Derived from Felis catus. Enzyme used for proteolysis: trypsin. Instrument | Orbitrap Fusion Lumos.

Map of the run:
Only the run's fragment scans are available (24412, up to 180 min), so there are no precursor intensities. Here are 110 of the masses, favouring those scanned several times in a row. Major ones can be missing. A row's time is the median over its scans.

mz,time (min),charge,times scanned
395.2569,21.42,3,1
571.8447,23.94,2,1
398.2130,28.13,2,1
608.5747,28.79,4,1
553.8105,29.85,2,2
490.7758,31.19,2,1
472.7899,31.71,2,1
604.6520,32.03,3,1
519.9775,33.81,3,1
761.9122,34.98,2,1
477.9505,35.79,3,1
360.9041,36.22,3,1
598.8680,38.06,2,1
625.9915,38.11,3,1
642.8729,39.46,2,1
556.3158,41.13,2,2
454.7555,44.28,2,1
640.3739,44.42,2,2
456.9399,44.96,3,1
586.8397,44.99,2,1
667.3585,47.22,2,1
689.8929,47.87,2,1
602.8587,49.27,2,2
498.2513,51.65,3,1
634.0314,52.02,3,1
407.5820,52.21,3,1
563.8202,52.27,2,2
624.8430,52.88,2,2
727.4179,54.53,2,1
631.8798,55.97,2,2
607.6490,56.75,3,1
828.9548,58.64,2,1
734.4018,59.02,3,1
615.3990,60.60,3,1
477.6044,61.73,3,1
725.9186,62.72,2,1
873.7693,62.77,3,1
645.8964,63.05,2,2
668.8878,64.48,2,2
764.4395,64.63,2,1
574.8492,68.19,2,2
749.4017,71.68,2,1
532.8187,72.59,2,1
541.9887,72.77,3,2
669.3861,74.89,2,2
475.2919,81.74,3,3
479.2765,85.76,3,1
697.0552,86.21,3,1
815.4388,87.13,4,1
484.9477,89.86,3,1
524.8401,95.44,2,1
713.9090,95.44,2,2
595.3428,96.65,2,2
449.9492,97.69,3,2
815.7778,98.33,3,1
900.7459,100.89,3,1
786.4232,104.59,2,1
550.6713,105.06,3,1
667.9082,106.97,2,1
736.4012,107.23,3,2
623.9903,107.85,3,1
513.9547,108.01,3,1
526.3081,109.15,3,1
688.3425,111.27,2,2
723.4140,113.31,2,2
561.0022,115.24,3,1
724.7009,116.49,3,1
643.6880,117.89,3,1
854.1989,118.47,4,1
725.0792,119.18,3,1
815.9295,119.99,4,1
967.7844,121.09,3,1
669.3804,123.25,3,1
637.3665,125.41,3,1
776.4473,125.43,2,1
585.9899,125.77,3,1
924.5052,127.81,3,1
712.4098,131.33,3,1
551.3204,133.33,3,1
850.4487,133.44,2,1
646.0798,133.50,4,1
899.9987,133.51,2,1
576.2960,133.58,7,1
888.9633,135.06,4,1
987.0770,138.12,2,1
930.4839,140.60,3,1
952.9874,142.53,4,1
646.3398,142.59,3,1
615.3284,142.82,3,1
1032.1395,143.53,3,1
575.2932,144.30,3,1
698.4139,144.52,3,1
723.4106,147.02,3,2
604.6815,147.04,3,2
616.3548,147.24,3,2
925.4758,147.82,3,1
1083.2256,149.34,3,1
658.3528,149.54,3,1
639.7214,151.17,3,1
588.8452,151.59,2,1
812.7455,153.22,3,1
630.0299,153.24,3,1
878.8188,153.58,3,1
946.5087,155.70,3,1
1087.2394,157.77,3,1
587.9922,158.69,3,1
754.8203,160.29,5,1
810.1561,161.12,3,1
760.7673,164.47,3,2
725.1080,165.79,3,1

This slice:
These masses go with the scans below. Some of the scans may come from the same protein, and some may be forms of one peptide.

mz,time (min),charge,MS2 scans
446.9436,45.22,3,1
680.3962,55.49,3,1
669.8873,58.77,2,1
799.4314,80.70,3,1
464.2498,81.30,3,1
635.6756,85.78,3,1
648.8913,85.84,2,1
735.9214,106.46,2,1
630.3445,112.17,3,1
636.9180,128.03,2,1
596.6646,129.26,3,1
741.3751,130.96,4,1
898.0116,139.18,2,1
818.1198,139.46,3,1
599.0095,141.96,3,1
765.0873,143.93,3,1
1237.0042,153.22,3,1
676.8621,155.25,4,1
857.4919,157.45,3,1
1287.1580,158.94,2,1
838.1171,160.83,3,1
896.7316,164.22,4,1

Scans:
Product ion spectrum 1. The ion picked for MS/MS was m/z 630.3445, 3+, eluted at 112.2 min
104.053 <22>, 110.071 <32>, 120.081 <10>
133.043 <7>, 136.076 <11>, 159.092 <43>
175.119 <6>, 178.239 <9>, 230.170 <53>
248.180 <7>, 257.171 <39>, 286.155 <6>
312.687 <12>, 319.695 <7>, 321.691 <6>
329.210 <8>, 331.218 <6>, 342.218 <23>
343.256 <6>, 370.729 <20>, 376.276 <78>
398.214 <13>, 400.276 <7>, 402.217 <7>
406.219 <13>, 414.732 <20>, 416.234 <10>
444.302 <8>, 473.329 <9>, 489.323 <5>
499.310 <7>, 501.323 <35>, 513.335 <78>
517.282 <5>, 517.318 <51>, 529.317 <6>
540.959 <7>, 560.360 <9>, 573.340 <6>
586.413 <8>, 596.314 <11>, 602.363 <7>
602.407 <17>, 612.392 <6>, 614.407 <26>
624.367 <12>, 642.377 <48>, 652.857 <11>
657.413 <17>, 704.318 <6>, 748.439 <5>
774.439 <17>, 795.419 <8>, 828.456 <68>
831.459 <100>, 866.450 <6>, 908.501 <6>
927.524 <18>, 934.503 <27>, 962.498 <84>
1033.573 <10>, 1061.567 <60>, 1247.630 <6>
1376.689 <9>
Peak annotations: 376.276 [y1 +K(+229.16)], 513.335 [y2 +H], 257.171 [y2²⁺], 642.377 [y3 +E], 321.691 [y3²⁺], 828.456 [y4 +W], 414.732 [y4²⁺], 927.524 [y5 +V], 331.218 [b1 +(+229.16)-T], 444.302 [b2 +L], 501.323 [b3 +G], 614.407 [b4 +L], 774.439 [b5 +C(+57.02)], 831.459 [b6 +G], 962.498 [b7 +M], 1061.567 [b8 +V], 1376.689 [b10 +WE], 624.367 [y3-H2O], 312.687 [y3-H2O²⁺], 406.219 [y4-NH3²⁺], 473.329 [a3], 586.413 [a4], 934.503 [a7], 1033.573 [a8], 286.155 [internal VW], 104.053 [M immonium], 110.071 [H immonium], 133.043 [C(cam) immonium], 159.092 [W immonium], 230.170 [intact tag]
Assignment: (+229.16)-TLGLC(+57.02)GMVWEHK(+229.16)
Confidence in the match: 99%
Lower-ranked matches: n/a
From: Complement factor B (CFB, A0ABI7YSR0)

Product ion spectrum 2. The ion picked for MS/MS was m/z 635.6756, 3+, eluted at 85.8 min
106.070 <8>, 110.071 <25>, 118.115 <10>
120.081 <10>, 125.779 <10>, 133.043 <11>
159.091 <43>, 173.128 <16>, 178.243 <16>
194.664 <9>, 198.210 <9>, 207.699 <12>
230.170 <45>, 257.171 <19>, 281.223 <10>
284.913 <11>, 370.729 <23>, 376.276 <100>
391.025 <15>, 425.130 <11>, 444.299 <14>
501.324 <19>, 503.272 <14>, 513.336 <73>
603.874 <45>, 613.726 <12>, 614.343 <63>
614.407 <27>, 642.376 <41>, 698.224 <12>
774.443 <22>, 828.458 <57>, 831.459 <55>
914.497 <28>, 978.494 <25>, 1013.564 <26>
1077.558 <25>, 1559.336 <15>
Against scan 1, the neutral mass is about 15.99 Da heavier. The peaks in common include scan 1's b4, b5, b6, y1, y2, y2²⁺, y3 and y4. Shifted by that mass: scan 1's b7 to 978.494, b8 to 1077.558.
Peak annotations: 376.276 [y1 +K(+229.16)], 513.336 [y2 +H], 257.171 [y2²⁺], 642.376 [y3 +E], 828.458 [y4 +W], 444.299 [b2 +(+229.16)-TL], 501.324 [b3 +G], 614.407 [b4 +L], 774.443 [b5 +C(+57.02)], 831.459 [b6 +G], 978.494 [b7 +M(+15.99)], 1077.558 [b8 +V], 914.497 [b7-CH4SO], 1013.564 [b8-CH4SO], 614.343 [precursor-CH4SO³⁺], 110.071 [H immonium], 133.043 [C(cam) immonium], 159.091 [W immonium], 230.170 [intact tag]
Assignment: (+229.16)-TLGLC(+57.02)GM(+15.99)VWEHK(+229.16)
Confidence in the match: 99%
Lower-ranked matches: n/a
From: Complement factor B (CFB, A0ABI7YSR0)

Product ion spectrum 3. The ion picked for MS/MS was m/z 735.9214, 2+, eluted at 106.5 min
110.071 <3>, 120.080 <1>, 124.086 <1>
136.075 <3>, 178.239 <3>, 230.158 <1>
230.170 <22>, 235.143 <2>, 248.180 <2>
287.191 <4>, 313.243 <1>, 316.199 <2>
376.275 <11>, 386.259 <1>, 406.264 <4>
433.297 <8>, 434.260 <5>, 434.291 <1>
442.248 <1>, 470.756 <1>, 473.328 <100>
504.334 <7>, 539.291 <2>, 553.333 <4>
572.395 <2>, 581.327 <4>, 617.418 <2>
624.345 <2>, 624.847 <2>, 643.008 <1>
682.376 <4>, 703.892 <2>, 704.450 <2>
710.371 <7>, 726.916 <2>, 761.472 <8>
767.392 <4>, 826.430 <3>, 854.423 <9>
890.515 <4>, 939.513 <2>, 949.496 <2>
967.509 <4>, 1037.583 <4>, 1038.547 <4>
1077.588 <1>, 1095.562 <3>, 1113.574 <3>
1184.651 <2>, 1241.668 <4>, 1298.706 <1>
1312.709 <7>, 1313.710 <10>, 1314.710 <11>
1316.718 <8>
Peak annotations: 376.275 [y1 +K(+229.16)], 433.297 [y2 +G], 504.334 [y3 +A], 617.418 [y4 +I], 704.450 [y5 +S], 761.472 [y6 +G], 890.515 [y7 +E], 1037.583 [y8 +F], 1184.651 [y9 +F], 287.191 [b1 +(+229.16)-G], 434.260 [b2 +F], 581.327 [b3 +F], 710.371 [b4 +E], 767.392 [b5 +G], 854.423 [b6 +S], 967.509 [b7 +I], 1038.547 [b8 +A], 1095.562 [b9 +G], 949.496 [b7-H2O], 406.264 [a2], 553.333 [a3], 682.376 [a4], 826.430 [a6], 939.513 [a7], 726.916 [precursor-H2O²⁺], 120.080 [F immonium], 230.170 [intact tag]
Assignment: (+229.16)-GFFEGSIAGK(+229.16)
Confidence in the match: 99%
Lower-ranked matches: n/a
From: Coatomer subunit alpha (COPA, A0ABI7WVH3)

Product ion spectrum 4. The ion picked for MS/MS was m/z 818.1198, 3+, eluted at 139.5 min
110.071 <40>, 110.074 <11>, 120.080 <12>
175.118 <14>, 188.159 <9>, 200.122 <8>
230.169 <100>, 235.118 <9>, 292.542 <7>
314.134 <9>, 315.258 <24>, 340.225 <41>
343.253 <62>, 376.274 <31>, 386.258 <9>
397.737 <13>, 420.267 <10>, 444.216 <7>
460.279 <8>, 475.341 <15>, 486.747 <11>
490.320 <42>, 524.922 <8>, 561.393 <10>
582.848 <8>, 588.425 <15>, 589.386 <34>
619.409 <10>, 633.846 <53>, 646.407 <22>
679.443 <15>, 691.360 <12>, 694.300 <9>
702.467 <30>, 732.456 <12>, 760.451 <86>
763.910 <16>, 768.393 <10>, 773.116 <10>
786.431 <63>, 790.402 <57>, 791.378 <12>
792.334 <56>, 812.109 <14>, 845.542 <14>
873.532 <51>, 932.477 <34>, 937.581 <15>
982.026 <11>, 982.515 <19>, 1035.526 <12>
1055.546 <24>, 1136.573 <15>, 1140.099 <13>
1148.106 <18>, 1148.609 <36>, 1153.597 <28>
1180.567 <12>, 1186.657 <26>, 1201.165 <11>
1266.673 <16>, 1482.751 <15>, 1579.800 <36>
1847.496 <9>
Peak annotations: 175.118 [y1 +R], 679.443 [y3 +FK(+229.16)], 340.225 [y3²⁺], 397.737 [y4²⁺ +D], 1153.597 [y7 +TEE], 1266.673 [y8 +I], 633.846 [y8²⁺], 691.360 [y9²⁺ +D], 1482.751 [y10 +T], 1579.800 [y11 +P], 790.402 [y11²⁺], 932.477 [y14²⁺ +GNL], 982.026 [y15²⁺ +V], 1055.546 [y16²⁺ +F], 343.253 [b1 +(+229.16)-L], 490.320 [b2 +F], 589.386 [b3 +V], 646.407 [b4 +G], 760.451 [b5 +N], 873.532 [b6 +L], 1186.657 [b9 +PTD], 1035.526 [y6-NH3], 1136.573 [y7-NH3], 315.258 [a1], 561.393 [a3], 732.456 [a5], 845.542 [a6], 812.109 [precursor-H2O³⁺], 314.134 [internal PTD], 120.080 [F immonium], 230.169 [intact tag]
Assignment: (+229.16)-LFVGNLPTDITEEDFK(+229.16)R
Confidence in the match: 99%
Lower-ranked matches: n/a
From: Paraspeckle component 1 (PSPC1, A0ABI7ZN31)

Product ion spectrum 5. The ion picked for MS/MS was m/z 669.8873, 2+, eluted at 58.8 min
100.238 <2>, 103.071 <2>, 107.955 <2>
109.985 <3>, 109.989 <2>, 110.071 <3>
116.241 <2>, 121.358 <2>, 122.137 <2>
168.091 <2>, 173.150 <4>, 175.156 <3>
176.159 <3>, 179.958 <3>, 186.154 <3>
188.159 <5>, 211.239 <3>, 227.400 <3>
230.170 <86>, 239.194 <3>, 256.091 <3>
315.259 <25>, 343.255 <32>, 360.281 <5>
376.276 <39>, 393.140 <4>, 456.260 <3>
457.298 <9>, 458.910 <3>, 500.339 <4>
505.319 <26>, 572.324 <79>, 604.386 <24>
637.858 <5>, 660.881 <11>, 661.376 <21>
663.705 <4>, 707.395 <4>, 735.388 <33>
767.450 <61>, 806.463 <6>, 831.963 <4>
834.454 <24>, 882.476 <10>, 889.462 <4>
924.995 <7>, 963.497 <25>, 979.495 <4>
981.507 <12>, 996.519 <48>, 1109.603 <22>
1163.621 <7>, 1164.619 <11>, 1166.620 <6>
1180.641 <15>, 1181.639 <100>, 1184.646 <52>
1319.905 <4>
Peak annotations: 376.276 [y1 +K(+229.16)], 505.319 [y2 +E], 604.386 [y3 +V], 767.450 [y4 +Y], 882.476 [y5 +D], 996.519 [y6 +N], 343.255 [b1 +(+229.16)-I], 457.298 [b2 +N], 572.324 [b3 +D], 735.388 [b4 +Y], 834.454 [b5 +V], 963.497 [b6 +E], 979.495 [y6-NH3], 315.259 [a1], 707.395 [a4], 806.463 [a5], 660.881 [precursor-H2O²⁺], 661.376 [precursor-NH3²⁺], 393.140 [internal NDY], 230.170 [intact tag]
Assignment: (+229.16)-INDYVEK(+229.16)
Confidence in the match: 99%
Lower-ranked matches: n/a
From: Serpin domain-containing protein (SERPINA4, A0ABI7Y024)

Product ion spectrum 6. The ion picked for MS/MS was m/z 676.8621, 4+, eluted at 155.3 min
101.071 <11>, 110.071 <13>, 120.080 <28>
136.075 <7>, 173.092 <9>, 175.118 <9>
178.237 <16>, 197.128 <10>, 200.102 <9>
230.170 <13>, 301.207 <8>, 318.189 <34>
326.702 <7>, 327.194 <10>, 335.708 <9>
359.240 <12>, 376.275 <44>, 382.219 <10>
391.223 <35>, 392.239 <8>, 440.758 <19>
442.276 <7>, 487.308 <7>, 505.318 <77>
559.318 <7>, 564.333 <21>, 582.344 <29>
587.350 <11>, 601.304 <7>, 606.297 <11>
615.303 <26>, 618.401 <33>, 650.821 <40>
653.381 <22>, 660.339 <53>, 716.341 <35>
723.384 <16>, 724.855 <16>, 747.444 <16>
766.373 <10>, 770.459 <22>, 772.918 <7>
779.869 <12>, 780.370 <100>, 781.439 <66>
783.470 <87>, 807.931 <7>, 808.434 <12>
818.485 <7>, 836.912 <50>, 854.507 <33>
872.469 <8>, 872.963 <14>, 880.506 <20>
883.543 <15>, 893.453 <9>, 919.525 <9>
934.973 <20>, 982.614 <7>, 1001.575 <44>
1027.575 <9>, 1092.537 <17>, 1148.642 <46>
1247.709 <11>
Peak annotations: 376.275 [y1 +K(+229.16)], 505.318 [y2 +E], 618.401 [y3 +I], 747.444 [y4 +E], 818.485 [y5 +A], 919.525 [y6 +T], 660.339 [b4], 1092.537 [b8], 615.303 [b9²⁺ +H], 650.821 [b10²⁺ +A], 716.341 [b11²⁺ +M], 780.370 [b12²⁺ +Q], 836.912 [b13²⁺ +L], 893.453 [b14²⁺ +L], 487.308 [y2-H2O], 606.297 [b9-H2O²⁺], 934.973 [b15-H2O²⁺], 173.092 [internal TA], 101.071 [Q immonium], 110.071 [H immonium], 120.080 [F immonium], 230.170 [intact tag]
Assignment: (+229.16)-DSLDPSFTHAMQLLTAEIEK(+229.16)
Confidence in the match: 99%
Lower-ranked matches: n/a
From: K Homology domain-containing protein (KHDRBS1, A0ABI8AL60)

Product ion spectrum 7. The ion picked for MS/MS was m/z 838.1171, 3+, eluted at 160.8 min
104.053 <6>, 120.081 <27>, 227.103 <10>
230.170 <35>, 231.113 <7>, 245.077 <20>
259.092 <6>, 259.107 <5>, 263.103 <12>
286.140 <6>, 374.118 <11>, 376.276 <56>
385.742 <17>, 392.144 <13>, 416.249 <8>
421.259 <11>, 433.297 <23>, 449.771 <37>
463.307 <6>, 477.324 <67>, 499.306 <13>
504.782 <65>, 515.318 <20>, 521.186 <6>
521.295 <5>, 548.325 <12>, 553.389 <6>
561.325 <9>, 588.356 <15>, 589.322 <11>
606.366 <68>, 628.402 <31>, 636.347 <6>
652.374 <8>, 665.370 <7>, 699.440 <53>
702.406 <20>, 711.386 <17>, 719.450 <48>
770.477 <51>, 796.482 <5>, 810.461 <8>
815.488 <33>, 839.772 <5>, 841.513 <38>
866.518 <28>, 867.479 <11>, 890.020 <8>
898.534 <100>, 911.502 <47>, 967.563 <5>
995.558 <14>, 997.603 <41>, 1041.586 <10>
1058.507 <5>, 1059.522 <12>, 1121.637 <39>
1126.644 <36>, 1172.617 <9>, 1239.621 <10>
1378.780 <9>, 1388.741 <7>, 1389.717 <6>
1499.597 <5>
Peak annotations: 376.276 [y1 +K(+229.16)], 477.324 [y2 +T], 606.366 [y3 +E], 719.450 [y4 +L], 866.518 [y5 +F], 995.558 [y6 +E], 1239.621 [y8 +DE], 416.249 [b1 +(+229.16)-W], 515.318 [b2 +V], 628.402 [b3 +L], 699.440 [b4 +A], 770.477 [b5 +A], 841.513 [b6 +A], 898.534 [b7 +G], 997.603 [b8 +V], 1126.644 [b9 +E], 1388.741 [b11 +FD], 588.356 [y3-H2O], 245.077 [internal DE], 259.092 [internal EE], 263.103 [internal FD], 286.140 [internal GVE], 374.118 [internal DEE], 392.144 [internal EFD], 521.186 [internal EFDE], 120.081 [F immonium], 230.170 [intact tag]
Assignment: (+229.16)-WVLAAAGVEFDEEFLETK(+229.16)
Confidence in the match: 99%
Lower-ranked matches: n/a
From: glutathione transferase (GSTA4, A0ABI7YEF1)

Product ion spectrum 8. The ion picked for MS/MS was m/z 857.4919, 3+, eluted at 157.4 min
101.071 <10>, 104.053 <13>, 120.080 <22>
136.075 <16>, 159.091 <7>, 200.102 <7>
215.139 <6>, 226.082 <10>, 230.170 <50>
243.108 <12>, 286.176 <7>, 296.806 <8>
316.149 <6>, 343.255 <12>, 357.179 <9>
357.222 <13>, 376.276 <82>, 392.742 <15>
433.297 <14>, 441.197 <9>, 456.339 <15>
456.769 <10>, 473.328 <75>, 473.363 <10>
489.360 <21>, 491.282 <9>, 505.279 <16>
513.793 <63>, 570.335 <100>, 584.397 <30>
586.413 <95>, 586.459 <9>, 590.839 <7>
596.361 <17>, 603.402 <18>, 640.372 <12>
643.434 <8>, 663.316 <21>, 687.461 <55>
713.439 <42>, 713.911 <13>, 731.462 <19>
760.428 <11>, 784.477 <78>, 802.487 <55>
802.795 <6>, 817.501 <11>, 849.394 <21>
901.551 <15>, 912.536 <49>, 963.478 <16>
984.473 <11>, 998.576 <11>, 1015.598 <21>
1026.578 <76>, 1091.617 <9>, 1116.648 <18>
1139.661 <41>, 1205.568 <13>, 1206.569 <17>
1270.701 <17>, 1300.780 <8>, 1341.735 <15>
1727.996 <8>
Peak annotations: 376.276 [y1 +K(+229.16)], 489.360 [y2 +L], 586.413 [y3 +P], 687.461 [y4 +T], 802.487 [y5 +D], 901.551 [y6 +V], 1015.598 [y7 +N], 1116.648 [y8 +T], 343.255 [b1 +(+229.16)-I], 456.339 [b2 +L], 584.397 [b3 +Q], 713.439 [b4 +E], 784.477 [b5 +A], 912.536 [b6 +Q], 1026.578 [b7 +N], 1139.661 [b8 +L], 1270.701 [b9 +M], 1341.735 [b10 +A], 392.742 [y5-H2O²⁺], 998.576 [y7-NH3], 200.102 [internal AQ], 215.139 [internal LT], 243.108 [internal QN], 286.176 [internal ALT], 316.149 [internal VDT], 101.071 [Q immonium], 104.053 [M immonium], 230.170 [intact tag]
Assignment: (+229.16)-ILQEAQNLMALTNVDTPLK(+229.16)
Confidence in the match: 99%
Lower-ranked matches: n/a
From: Cell division cycle 5 like (CDC5L, A0ABI7YMY0)

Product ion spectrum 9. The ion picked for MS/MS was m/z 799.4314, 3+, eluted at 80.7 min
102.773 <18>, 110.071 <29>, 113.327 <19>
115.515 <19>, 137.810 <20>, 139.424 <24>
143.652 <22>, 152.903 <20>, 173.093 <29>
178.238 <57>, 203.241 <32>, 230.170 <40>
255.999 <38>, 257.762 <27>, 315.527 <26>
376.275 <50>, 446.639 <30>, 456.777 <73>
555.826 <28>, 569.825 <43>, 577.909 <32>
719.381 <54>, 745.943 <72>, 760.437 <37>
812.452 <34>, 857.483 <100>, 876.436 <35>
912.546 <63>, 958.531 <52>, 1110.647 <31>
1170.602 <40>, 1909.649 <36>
Peak annotations: 760.437 [y7], 857.483 [y8 +P], 958.531 [y9 +T], 1170.602 [y11 +PD], 912.546 [b6], 456.777 [b6²⁺], 569.825 [b8²⁺ +PE], 719.381 [b11²⁺ +SPD], 230.170 [intact tag]
Assignment: (+229.16)-RLEGLNPESPDTPSSVLQAR as its M+1 isotope
Confidence in the match: 90%
Lower-ranked matches: n/a
From: Coiled-coil domain-containing protein 86 (CCDC86, A0ABI8AM71)

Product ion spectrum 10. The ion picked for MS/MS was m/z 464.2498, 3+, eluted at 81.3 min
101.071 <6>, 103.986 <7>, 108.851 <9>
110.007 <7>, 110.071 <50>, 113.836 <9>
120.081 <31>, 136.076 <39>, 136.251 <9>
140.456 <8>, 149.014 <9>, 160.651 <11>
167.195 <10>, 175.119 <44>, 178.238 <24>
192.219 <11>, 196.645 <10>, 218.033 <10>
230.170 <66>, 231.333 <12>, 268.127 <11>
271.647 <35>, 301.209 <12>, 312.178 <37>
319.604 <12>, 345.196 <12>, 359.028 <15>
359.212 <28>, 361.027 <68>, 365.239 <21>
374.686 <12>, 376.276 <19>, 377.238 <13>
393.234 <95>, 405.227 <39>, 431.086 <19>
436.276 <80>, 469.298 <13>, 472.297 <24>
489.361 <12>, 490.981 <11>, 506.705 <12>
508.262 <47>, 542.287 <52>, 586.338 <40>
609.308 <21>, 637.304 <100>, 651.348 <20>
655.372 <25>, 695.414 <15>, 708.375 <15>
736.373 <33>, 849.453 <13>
Peak annotations: 175.119 [y1 +R], 405.227 [y3 +MV], 542.287 [y4 +H], 271.647 [y4²⁺], 655.372 [y5 +L], 393.234 [b1 +(+229.16)-Y], 508.262 [b2 +D], 637.304 [b3 +E], 736.373 [b4 +V], 849.453 [b5 +L], 365.239 [a1], 609.308 [a3], 708.375 [a4], 110.071 [H immonium], 136.076 [Y immonium], 230.170 [intact tag]
Assignment: (+229.16)-YDEVLHMVR
Confidence in the match: 99%
Lower-ranked matches: n/a
From: Coatomer subunit alpha (COPA, A0ABI7WVH3)

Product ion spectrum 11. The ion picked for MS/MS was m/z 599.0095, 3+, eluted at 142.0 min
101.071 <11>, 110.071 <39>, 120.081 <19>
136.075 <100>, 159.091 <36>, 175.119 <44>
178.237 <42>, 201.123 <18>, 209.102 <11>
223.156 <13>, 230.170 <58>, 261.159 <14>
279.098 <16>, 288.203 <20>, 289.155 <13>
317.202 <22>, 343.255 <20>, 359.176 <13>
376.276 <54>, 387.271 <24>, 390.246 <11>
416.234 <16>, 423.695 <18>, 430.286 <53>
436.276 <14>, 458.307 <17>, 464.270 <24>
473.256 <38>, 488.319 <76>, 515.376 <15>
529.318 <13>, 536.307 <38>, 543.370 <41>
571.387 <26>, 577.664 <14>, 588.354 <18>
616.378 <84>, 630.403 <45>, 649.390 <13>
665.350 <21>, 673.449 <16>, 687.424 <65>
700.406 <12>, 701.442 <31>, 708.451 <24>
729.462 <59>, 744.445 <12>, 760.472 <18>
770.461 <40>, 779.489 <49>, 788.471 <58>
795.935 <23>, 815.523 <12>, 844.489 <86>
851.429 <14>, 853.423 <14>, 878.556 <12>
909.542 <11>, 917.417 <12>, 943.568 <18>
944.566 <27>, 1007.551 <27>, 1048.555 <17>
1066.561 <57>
Peak annotations: 175.119 [y1 +R], 288.203 [y2 +L], 387.271 [y3 +V], 488.319 [y4 +T], 616.378 [y5 +Q], 729.462 [y6 +L], 844.489 [y7 +D], 1007.551 [y8 +Y], 343.255 [b1 +(+229.16)-L], 430.286 [b2 +S], 543.370 [b3 +I], 630.403 [b4 +S], 687.424 [b5 +G], 788.471 [b6 +T], 1066.561 [b8 +YD], 770.461 [b6-H2O], 1048.555 [b8-H2O], 515.376 [a3], 760.472 [a6], 201.123 [internal SI], 279.098 [internal YD], 101.071 [Q immonium], 136.075 [Y immonium], 230.170 [intact tag]
Assignment: (+229.16)-LSISGTYDLQTVLR
Confidence in the match: 99%
Lower-ranked matches: n/a
From: Serpin domain-containing protein (SERPINA4, A0ABI7Y024)
Probable second peptide in the scan: (+229.16)-QDPM(+15.99)EAVAHILGIR [z=3] - 458.307 [y4], 473.256 [b2], 708.451 [y6], 779.489 [y7], 878.556 [y8], 917.417 [b6]

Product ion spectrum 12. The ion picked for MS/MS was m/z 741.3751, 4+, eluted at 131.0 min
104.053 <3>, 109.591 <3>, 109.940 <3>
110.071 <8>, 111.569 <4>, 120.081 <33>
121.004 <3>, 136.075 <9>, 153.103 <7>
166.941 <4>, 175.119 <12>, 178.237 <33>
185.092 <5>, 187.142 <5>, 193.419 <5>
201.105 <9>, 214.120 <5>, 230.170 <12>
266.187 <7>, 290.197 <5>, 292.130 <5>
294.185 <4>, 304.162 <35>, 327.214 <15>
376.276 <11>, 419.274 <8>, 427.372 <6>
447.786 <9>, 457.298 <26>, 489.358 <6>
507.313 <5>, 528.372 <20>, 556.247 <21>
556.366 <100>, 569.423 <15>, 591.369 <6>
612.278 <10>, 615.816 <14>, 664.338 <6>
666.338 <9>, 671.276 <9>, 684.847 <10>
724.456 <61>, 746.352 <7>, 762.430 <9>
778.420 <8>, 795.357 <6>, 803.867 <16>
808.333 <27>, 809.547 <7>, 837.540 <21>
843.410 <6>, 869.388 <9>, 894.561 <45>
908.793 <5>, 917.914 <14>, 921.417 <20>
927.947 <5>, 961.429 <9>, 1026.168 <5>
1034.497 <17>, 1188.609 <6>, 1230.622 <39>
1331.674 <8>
Peak annotations: 175.119 [y1 +R], 304.162 [y2 +E], 556.247 [y4 +HD], 671.276 [y5 +D], 808.333 [y6 +H], 921.417 [y7 +L], 1034.497 [y8 +L], 1230.622 [y10 +PV], 615.816 [y10²⁺], 1331.674 [y11 +T], 666.338 [y11²⁺], 746.352 [y12²⁺ +C(+57.02)], 803.867 [y13²⁺ +N(+0.98)], 869.388 [y14²⁺ +M], 917.914 [y15²⁺ +P], 612.278 [y15³⁺], 961.429 [y16²⁺ +S], 457.298 [b3 +(+229.16)-AVG], 556.366 [b4 +V], 724.456 [b6 +PA], 837.540 [b7 +L], 894.561 [b8 +G], 795.357 [y13-NH3²⁺], 528.372 [a4], 809.547 [a7], 185.092 [internal SP], 292.130 [internal GFS], 104.053 [M immonium], 110.071 [H immonium], 120.081 [F immonium], 230.170 [intact tag]
Assignment: (+229.16)-AVGVPALGFSPMN(+0.98)C(+57.02)TPVLLHDHDER
Confidence in the match: 99%
Lower-ranked matches: n/a
From: N-acyl-aliphatic-L-amino acid amidohydrolase (GFUS, A0ABI8A0W7)

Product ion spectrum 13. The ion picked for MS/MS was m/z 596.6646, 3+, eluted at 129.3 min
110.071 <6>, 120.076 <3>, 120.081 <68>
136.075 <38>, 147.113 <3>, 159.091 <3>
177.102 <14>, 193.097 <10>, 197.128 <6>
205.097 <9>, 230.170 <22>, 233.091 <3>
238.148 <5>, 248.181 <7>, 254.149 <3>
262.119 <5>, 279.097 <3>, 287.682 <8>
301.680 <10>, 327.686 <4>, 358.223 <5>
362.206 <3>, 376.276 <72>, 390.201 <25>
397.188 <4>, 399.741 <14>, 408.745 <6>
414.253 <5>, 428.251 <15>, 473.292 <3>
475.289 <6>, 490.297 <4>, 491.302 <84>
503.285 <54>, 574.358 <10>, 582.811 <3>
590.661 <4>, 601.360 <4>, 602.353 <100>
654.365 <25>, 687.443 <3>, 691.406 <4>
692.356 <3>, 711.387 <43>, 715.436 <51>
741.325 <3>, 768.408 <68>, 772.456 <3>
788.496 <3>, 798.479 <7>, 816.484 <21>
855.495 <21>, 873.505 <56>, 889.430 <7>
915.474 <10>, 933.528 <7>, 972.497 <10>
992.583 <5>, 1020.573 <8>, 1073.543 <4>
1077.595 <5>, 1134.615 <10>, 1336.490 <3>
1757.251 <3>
Peak annotations: 376.276 [y1 +K(+229.16)], 491.302 [y2 +D], 654.365 [y3 +Y], 327.686 [y3²⁺], 711.387 [y4 +G], 768.408 [y5 +G], 915.474 [y6 +F], 972.497 [y7 +G], 1073.543 [y8 +T], 390.201 [b1 +(+229.16)-C(+57.02)], 503.285 [b2 +L], 602.353 [b3 +V], 715.436 [b4 +L], 816.484 [b5 +T], 873.505 [b6 +G], 1020.573 [b7 +F], 1077.595 [b8 +G], 1134.615 [b9 +G], 473.292 [y2-H2O], 798.479 [b5-H2O], 855.495 [b6-H2O], 362.206 [a1], 475.289 [a2], 574.358 [a3], 687.443 [a4], 992.583 [a7], 590.661 [precursor-H2O³⁺], 177.102 [internal GF-CO], 205.097 [internal GF], 262.119 [internal GFG], 279.097 [internal YD], 120.081 [F immonium], 136.075 [Y immonium], 230.170 [intact tag]
Assignment: (+229.16)-C(+57.02)LVLTGFGGYDK(+229.16)
Confidence in the match: 99%
Lower-ranked matches: n/a
From: Enoyl reductase (ER) domain-containing protein (VAT1, A0ABI7WPM1)

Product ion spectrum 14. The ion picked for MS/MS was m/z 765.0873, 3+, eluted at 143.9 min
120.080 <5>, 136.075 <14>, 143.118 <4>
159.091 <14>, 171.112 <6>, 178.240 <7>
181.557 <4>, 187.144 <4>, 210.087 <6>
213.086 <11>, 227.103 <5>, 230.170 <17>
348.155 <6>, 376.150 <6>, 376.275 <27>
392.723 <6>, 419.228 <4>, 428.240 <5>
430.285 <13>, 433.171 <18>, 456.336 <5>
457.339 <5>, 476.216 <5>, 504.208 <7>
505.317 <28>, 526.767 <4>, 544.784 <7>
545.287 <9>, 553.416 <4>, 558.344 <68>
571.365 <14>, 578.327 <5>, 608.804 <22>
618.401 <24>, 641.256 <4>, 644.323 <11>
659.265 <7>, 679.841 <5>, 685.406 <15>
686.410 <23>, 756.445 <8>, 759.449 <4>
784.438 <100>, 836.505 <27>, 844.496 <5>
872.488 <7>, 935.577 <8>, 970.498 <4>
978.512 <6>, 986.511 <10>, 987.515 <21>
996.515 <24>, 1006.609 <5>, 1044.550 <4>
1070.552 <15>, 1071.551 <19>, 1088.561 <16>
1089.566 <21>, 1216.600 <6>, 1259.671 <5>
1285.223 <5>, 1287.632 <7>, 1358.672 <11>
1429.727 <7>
Peak annotations: 376.275 [y1 +K(+229.16)], 505.317 [y2 +E], 618.401 [y3 +L], 836.505 [y5 +AF], 935.577 [y6 +V], 1006.609 [y7 +A], 430.285 [b2 +(+229.16)-TV], 558.344 [b3 +Q], 784.438 [b5 +PE], 996.515 [b7 +PD], 1216.600 [b9 +YG], 1287.632 [b10 +A], 1358.672 [b11 +A], 978.512 [b7-H2O], 756.445 [a5], 143.118 [internal AV-CO], 171.112 [internal AV], 213.086 [internal PD], 227.103 [internal PE], 376.150 [internal PDY], 433.171 [internal PDYG], 504.208 [internal PDYGA], 659.265 [internal PEPDYG], 120.080 [F immonium], 136.075 [Y immonium], 230.170 [intact tag]
Assignment: (+229.16)-TVQPEPDYGAAVAFLEK(+229.16)
Confidence in the match: 99%
Lower-ranked matches: n/a
From: N-acyl-aliphatic-L-amino acid amidohydrolase (GFUS, A0ABI8A0W7)

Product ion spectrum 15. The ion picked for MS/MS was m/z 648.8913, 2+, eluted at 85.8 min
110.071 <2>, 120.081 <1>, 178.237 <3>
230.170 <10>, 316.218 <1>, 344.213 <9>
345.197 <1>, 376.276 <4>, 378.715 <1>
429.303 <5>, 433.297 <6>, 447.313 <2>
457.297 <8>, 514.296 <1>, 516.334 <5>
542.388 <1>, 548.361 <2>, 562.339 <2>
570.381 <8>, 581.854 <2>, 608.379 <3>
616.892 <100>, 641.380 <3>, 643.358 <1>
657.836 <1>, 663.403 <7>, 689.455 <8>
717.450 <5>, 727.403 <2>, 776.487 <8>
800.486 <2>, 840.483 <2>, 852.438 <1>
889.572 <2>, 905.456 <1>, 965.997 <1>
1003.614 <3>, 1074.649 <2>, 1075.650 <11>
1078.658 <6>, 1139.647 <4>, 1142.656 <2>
Peak annotations: 376.276 [y1 +K(+229.16)], 433.297 [y2 +G], 727.403 [y4 +FM(+15.99)], 840.483 [y5 +L], 344.213 [b1 +(+229.16)-N], 457.297 [b2 +I], 570.381 [b3 +L], 717.450 [b4 +F], 516.334 [y3-CH4SO], 663.403 [y4-CH4SO], 776.487 [y5-CH4SO], 889.572 [y6-CH4SO], 800.486 [b5-CH4SO], 316.218 [a1], 429.303 [a2], 542.388 [a3], 689.455 [a4], 616.892 [precursor-CH4SO²⁺], 120.081 [F immonium], 230.170 [intact tag]
Assignment: (+229.16)-NILFM(+15.99)GK(+229.16)
Confidence in the match: 99%
Lower-ranked matches: n/a
From: Serpin domain-containing protein (SERPINA4, A0ABI7Y024)

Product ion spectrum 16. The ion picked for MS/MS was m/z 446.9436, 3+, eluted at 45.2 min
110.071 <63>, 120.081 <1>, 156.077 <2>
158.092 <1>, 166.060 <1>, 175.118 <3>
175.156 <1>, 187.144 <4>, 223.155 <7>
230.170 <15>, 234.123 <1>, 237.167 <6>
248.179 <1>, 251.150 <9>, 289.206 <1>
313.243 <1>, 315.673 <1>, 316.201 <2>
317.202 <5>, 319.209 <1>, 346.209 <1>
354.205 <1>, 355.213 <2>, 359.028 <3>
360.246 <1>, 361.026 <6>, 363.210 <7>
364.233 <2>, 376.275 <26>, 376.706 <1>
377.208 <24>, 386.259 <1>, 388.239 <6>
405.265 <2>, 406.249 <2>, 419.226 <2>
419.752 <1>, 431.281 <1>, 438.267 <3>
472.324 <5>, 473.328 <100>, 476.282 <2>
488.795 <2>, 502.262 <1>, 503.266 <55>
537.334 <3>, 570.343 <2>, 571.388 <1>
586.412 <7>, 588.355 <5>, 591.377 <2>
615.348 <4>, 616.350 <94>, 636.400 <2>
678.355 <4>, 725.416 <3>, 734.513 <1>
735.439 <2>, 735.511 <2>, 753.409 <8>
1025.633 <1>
Peak annotations: 376.275 [y1 +K(+229.16)], 473.328 [y2 +P], 237.167 [y2²⁺], 586.412 [y3 +L], 317.202 [b1 +(+229.16)-S], 388.239 [b2 +A], 503.266 [b3 +N(+0.98)], 616.350 [b4 +L], 753.409 [b5 +H], 377.208 [b5²⁺], 289.206 [a1], 360.246 [a2], 588.355 [a4], 725.416 [a5], 223.155 [internal LH-CO], 251.150 [internal LH], 364.233 [internal LHL], 110.071 [H immonium], 230.170 [intact tag]
Assignment: (+229.16)-SAN(+0.98)LHLPK(+229.16)
Confidence in the match: 99%
Lower-ranked matches: n/a
From: Serpin domain-containing protein (SERPINA4, A0ABI7Y024)

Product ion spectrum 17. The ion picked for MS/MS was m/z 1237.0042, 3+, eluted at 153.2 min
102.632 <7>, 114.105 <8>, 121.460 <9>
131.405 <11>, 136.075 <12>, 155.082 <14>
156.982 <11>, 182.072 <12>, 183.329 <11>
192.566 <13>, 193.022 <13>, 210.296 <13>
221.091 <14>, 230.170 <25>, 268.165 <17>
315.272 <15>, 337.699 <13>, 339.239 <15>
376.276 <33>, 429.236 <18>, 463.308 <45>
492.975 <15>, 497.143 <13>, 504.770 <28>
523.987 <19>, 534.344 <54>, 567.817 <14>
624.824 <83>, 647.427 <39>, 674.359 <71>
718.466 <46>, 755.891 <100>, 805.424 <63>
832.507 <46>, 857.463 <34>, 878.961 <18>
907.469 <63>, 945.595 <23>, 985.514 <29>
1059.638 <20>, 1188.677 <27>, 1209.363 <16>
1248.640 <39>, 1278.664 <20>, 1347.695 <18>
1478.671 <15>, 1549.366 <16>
Peak annotations: 376.276 [y1 +K(+229.16)], 463.308 [y2 +S], 534.344 [y3 +A], 647.427 [y4 +L], 718.466 [y5 +A], 832.507 [y6 +N], 945.595 [y7 +I], 1059.638 [y8 +N], 1188.677 [y9 +E], 857.463 [b5], 429.236 [b5²⁺], 1248.640 [b8 +YLD], 624.824 [b8²⁺], 674.359 [b9²⁺ +V], 755.891 [b10²⁺ +Y], 805.424 [b11²⁺ +V], 878.961 [b12²⁺ +F], 907.469 [b13²⁺ +G], 985.514 [b15²⁺ +VG], 155.082 [internal GP], 268.165 [internal GPL], 136.075 [Y immonium], 230.170 [intact tag]
Assignment: (+229.16)-NLREDYLDVYVFGVGPLVNQENINALASK(+229.16)
Confidence in the match: 99%
Lower-ranked matches: n/a
From: Complement factor B (CFB, A0ABI7YSR0)

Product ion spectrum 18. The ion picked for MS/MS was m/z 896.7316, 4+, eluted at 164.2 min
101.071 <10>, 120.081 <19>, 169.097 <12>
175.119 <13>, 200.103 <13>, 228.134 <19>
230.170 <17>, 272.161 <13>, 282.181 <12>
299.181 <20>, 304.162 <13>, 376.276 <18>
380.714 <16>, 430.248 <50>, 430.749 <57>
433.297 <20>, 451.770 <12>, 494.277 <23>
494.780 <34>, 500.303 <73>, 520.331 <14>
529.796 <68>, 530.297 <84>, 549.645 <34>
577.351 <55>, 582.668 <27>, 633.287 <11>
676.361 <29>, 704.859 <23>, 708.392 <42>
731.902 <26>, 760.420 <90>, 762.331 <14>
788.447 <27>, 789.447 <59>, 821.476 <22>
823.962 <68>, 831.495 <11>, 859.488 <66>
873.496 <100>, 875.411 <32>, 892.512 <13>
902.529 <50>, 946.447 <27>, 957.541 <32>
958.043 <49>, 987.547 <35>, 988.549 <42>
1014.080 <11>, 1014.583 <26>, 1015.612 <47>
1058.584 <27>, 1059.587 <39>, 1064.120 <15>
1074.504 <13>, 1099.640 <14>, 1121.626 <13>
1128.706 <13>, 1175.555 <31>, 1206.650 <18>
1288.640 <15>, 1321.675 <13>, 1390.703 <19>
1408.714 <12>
Peak annotations: 376.276 [y1 +K(+229.16)], 433.297 [y2 +G], 520.331 [y3 +S], 577.351 [y4 +G], 708.392 [y5 +M], 821.476 [y6 +I], 892.512 [y7 +A], 1121.626 [y9 +TQ], 676.361 [b4], 789.447 [b5 +I], 902.529 [b6 +L], 1015.612 [b7 +I], 1128.706 [b8 +L], 101.071 [Q immonium], 120.081 [F immonium], 230.170 [intact tag]
Assignment: (+229.16)-QFGNILILSGDVNLAESDLAYTQAIMGSGK(+229.16)
Confidence in the match: 90%
Lower-ranked matches: n/a
From: PABS domain-containing protein (SMS, A0ABI7VXD0)

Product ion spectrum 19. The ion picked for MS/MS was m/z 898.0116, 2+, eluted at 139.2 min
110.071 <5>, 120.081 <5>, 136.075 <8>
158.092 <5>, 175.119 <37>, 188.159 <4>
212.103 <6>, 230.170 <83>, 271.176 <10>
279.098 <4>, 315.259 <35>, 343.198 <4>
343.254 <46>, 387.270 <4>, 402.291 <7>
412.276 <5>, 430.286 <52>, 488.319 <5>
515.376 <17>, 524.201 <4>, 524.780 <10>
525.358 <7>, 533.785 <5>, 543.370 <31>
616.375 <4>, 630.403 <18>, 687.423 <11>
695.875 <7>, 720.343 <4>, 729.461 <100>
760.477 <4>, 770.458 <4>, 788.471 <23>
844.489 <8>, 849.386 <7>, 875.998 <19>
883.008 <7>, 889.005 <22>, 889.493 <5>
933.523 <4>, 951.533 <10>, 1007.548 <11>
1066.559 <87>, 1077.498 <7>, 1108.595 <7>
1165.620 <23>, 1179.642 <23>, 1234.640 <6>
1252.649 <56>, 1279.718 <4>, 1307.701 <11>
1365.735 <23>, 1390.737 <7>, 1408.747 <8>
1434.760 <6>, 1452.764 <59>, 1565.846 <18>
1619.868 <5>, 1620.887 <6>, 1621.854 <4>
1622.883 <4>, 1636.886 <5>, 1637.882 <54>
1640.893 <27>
Same neutral mass as scan 11, at another charge, but 3 min earlier. The peaks in common include scan 11's b8, y1, y3, y4, y5, y6, y7 and y8.
Peak annotations: 175.119 [y1 +R], 387.270 [y3 +VL], 488.319 [y4 +T], 616.375 [y5 +Q], 729.461 [y6 +L], 844.489 [y7 +D], 1007.548 [y8 +Y], 1108.595 [y9 +T], 1165.620 [y10 +G], 1252.649 [y11 +S], 1365.735 [y12 +I], 1452.764 [y13 +S], 343.254 [b1 +(+229.16)-L], 430.286 [b2 +S], 543.370 [b3 +I], 630.403 [b4 +S], 687.423 [b5 +G], 788.471 [b6 +T], 951.533 [b7 +Y], 1066.559 [b8 +D], 1179.642 [b9 +L], 1307.701 [b10 +Q], 1408.747 [b11 +T], 1620.887 [b13 +VL], 158.092 [y1-NH3], 271.176 [y2-NH3], 1234.640 [y11-H2O], 1434.760 [y13-H2O], 412.276 [b2-H2O], 525.358 [b3-H2O], 770.458 [b6-H2O], 933.523 [b7-H2O], 1390.737 [b11-H2O], 315.259 [a1], 402.291 [a2], 515.376 [a3], 760.477 [a6], 889.005 [precursor-H2O²⁺], 889.493 [precursor-NH3²⁺], 279.098 [internal YD], 343.198 [internal LQT], 136.075 [Y immonium], 230.170 [intact tag]
Assignment: (+229.16)-LSISGTYDLQTVLR
Confidence in the match: 99%
Lower-ranked matches: n/a
From: Serpin domain-containing protein (SERPINA4, A0ABI7Y024)

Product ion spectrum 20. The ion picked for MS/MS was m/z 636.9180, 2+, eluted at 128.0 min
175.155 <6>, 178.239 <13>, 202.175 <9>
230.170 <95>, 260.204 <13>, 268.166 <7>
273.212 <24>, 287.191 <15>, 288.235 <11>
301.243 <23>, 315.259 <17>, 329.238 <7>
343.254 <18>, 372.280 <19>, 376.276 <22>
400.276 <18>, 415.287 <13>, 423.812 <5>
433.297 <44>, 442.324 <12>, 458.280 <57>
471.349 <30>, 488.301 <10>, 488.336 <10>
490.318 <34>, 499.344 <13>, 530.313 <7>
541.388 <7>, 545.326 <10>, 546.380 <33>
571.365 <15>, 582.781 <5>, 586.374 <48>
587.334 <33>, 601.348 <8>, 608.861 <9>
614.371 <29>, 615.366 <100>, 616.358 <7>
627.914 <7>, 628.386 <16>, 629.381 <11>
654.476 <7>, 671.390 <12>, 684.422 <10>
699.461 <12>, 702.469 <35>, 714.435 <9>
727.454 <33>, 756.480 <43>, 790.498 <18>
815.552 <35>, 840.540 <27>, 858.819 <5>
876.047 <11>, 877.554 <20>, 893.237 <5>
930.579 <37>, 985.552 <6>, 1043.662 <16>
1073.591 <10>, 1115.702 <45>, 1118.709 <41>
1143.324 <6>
Peak annotations: 376.276 [y1 +K(+229.16)], 433.297 [y2 +G], 546.380 [y3 +L], 702.469 [y5 +GV], 815.552 [y6 +L], 930.579 [y7 +D], 343.254 [b1 +(+229.16)-I], 458.280 [b2 +D], 571.365 [b3 +L], 628.386 [b4 +G], 727.454 [b5 +V], 840.540 [b6 +L], 415.287 [y2-H2O], 315.259 [a1], 699.461 [a5], 627.914 [precursor-H2O²⁺], 230.170 [intact tag]
Assignment: (+229.16)-IDLGVLGK(+229.16)
Confidence in the match: 99%
Lower-ranked matches: n/a
From: Phosphoglucomutase-1 (PGM1, A0ABI7YCI6)

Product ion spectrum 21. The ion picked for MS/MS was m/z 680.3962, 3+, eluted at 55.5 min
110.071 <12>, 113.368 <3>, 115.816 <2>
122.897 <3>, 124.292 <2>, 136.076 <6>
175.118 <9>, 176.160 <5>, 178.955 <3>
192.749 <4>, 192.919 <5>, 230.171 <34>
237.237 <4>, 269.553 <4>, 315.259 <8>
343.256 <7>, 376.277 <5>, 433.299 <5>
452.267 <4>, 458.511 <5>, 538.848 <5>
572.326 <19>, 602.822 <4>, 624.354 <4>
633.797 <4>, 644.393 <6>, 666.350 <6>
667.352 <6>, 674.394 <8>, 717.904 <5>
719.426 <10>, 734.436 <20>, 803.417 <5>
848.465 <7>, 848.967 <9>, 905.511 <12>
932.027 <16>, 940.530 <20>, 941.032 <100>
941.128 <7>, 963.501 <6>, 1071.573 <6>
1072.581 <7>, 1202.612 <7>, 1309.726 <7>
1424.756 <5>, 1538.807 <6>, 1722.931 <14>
Relative to scan 5, the neutral mass is about 700.41 Da heavier. The peaks in common include scan 5's b1, b3, b6 and y1.
Peak annotations: 376.277 [y1 +K(+229.16)], 433.299 [y2 +G], 719.426 [y5 +GTQ], 538.848 [y6²⁺ +K(+229.16)], 734.436 [y9²⁺ +YVE], 848.967 [y11²⁺ +ND], 343.256 [b1 +(+229.16)-I], 572.326 [b3 +ND], 963.501 [b6 +YVE], 644.393 [y4-H2O], 315.259 [a1], 674.394 [precursor-H2O³⁺], 136.076 [Y immonium], 230.171 [intact tag]
Assignment: (+229.16)-INDYVEK(+229.16)GTQGK(+229.16)
Confidence in the match: 99%
Lower-ranked matches: n/a
From: Serpin domain-containing protein (SERPINA4, A0ABI7Y024)

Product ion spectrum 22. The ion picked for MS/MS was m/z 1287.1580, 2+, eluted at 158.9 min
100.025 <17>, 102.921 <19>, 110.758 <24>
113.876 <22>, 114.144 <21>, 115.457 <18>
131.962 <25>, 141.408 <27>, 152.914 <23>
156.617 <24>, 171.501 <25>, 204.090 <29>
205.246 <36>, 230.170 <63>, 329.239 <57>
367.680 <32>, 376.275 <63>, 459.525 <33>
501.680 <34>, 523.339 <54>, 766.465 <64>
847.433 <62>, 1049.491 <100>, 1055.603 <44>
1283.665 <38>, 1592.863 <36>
Peak annotations: 376.275 [y1 +K(+229.16)], 523.339 [y2 +F], 766.465 [y5 +SGV], 1055.603 [y8 +AAF], 329.239 [b1 +(+229.16)-V], 847.433 [b6], 1049.491 [b8 +SD], 230.170 [intact tag]
Assignment: (+229.16)-VTSTNDSDPWWAAFSGVFK(+229.16)
Confidence in the match: 90%
Lower-ranked matches: n/a
From: N-acyl-aliphatic-L-amino acid amidohydrolase (GFUS, A0ABI8A0W7)

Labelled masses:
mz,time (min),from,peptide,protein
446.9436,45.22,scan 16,(+229.16)-SAN(+0.98)LHLPK(+229.16),SERPINA4
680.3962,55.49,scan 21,(+229.16)-INDYVEK(+229.16)GTQGK(+229.16),SERPINA4
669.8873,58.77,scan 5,(+229.16)-INDYVEK(+229.16),SERPINA4
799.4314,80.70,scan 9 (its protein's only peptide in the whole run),(+229.16)-RLEGLNPESPDTPSSVLQAR as its M+1 isotope,CCDC86 (rests on one peptide)
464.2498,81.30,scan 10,(+229.16)-YDEVLHMVR,COPA
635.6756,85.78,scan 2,(+229.16)-TLGLC(+57.02)GM(+15.99)VWEHK(+229.16),CFB
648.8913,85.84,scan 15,(+229.16)-NILFM(+15.99)GK(+229.16),SERPINA4
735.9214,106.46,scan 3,(+229.16)-GFFEGSIAGK(+229.16),COPA
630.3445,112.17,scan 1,(+229.16)-TLGLC(+57.02)GMVWEHK(+229.16),CFB
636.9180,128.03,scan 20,(+229.16)-IDLGVLGK(+229.16),PGM1
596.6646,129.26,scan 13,(+229.16)-C(+57.02)LVLTGFGGYDK(+229.16),VAT1
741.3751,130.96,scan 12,(+229.16)-AVGVPALGFSPMN(+0.98)C(+57.02)TPVLLHDHDER,GFUS
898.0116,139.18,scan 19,(+229.16)-LSISGTYDLQTVLR,SERPINA4
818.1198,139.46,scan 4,(+229.16)-LFVGNLPTDITEEDFK(+229.16)R,PSPC1
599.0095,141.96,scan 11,(+229.16)-LSISGTYDLQTVLR,SERPINA4
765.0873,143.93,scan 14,(+229.16)-TVQPEPDYGAAVAFLEK(+229.16),GFUS
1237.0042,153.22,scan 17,(+229.16)-NLREDYLDVYVFGVGPLVNQENINALASK(+229.16),CFB
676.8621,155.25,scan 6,(+229.16)-DSLDPSFTHAMQLLTAEIEK(+229.16),KHDRBS1
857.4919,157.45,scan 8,(+229.16)-ILQEAQNLMALTNVDTPLK(+229.16),CDC5L
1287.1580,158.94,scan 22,(+229.16)-VTSTNDSDPWWAAFSGVFK(+229.16),GFUS
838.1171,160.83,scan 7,(+229.16)-WVLAAAGVEFDEEFLETK(+229.16),GSTA4
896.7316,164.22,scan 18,(+229.16)-QFGNILILSGDVNLAESDLAYTQAIMGSGK(+229.16),SMS

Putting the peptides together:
- Scans 1, 2 and 17: 2 peptides of Complement factor B (CFB, A0ABI7YSR0). These scans cover residues 417-445 and 474-485 of its 767 residues.
- Scans 3 and 10: 2 peptides of Coatomer subunit alpha (COPA, A0ABI7WVH3). These scans cover residues 617-625 and 825-834 of its 1233 residues.
- Scans 5, 11, 15, 16, 19 and 21: 5 peptides of Serpin domain-containing protein (SERPINA4, A0ABI7Y024). These scans cover residues 248-259, 374-395 and 472-478 of its 500 residues.
- Scans 12, 14 and 22: 3 peptides of N-acyl-aliphatic-L-amino acid amidohydrolase (GFUS, A0ABI8A0W7). These scans cover residues 74-90, 364-382 and 404-428 of its 458 residues.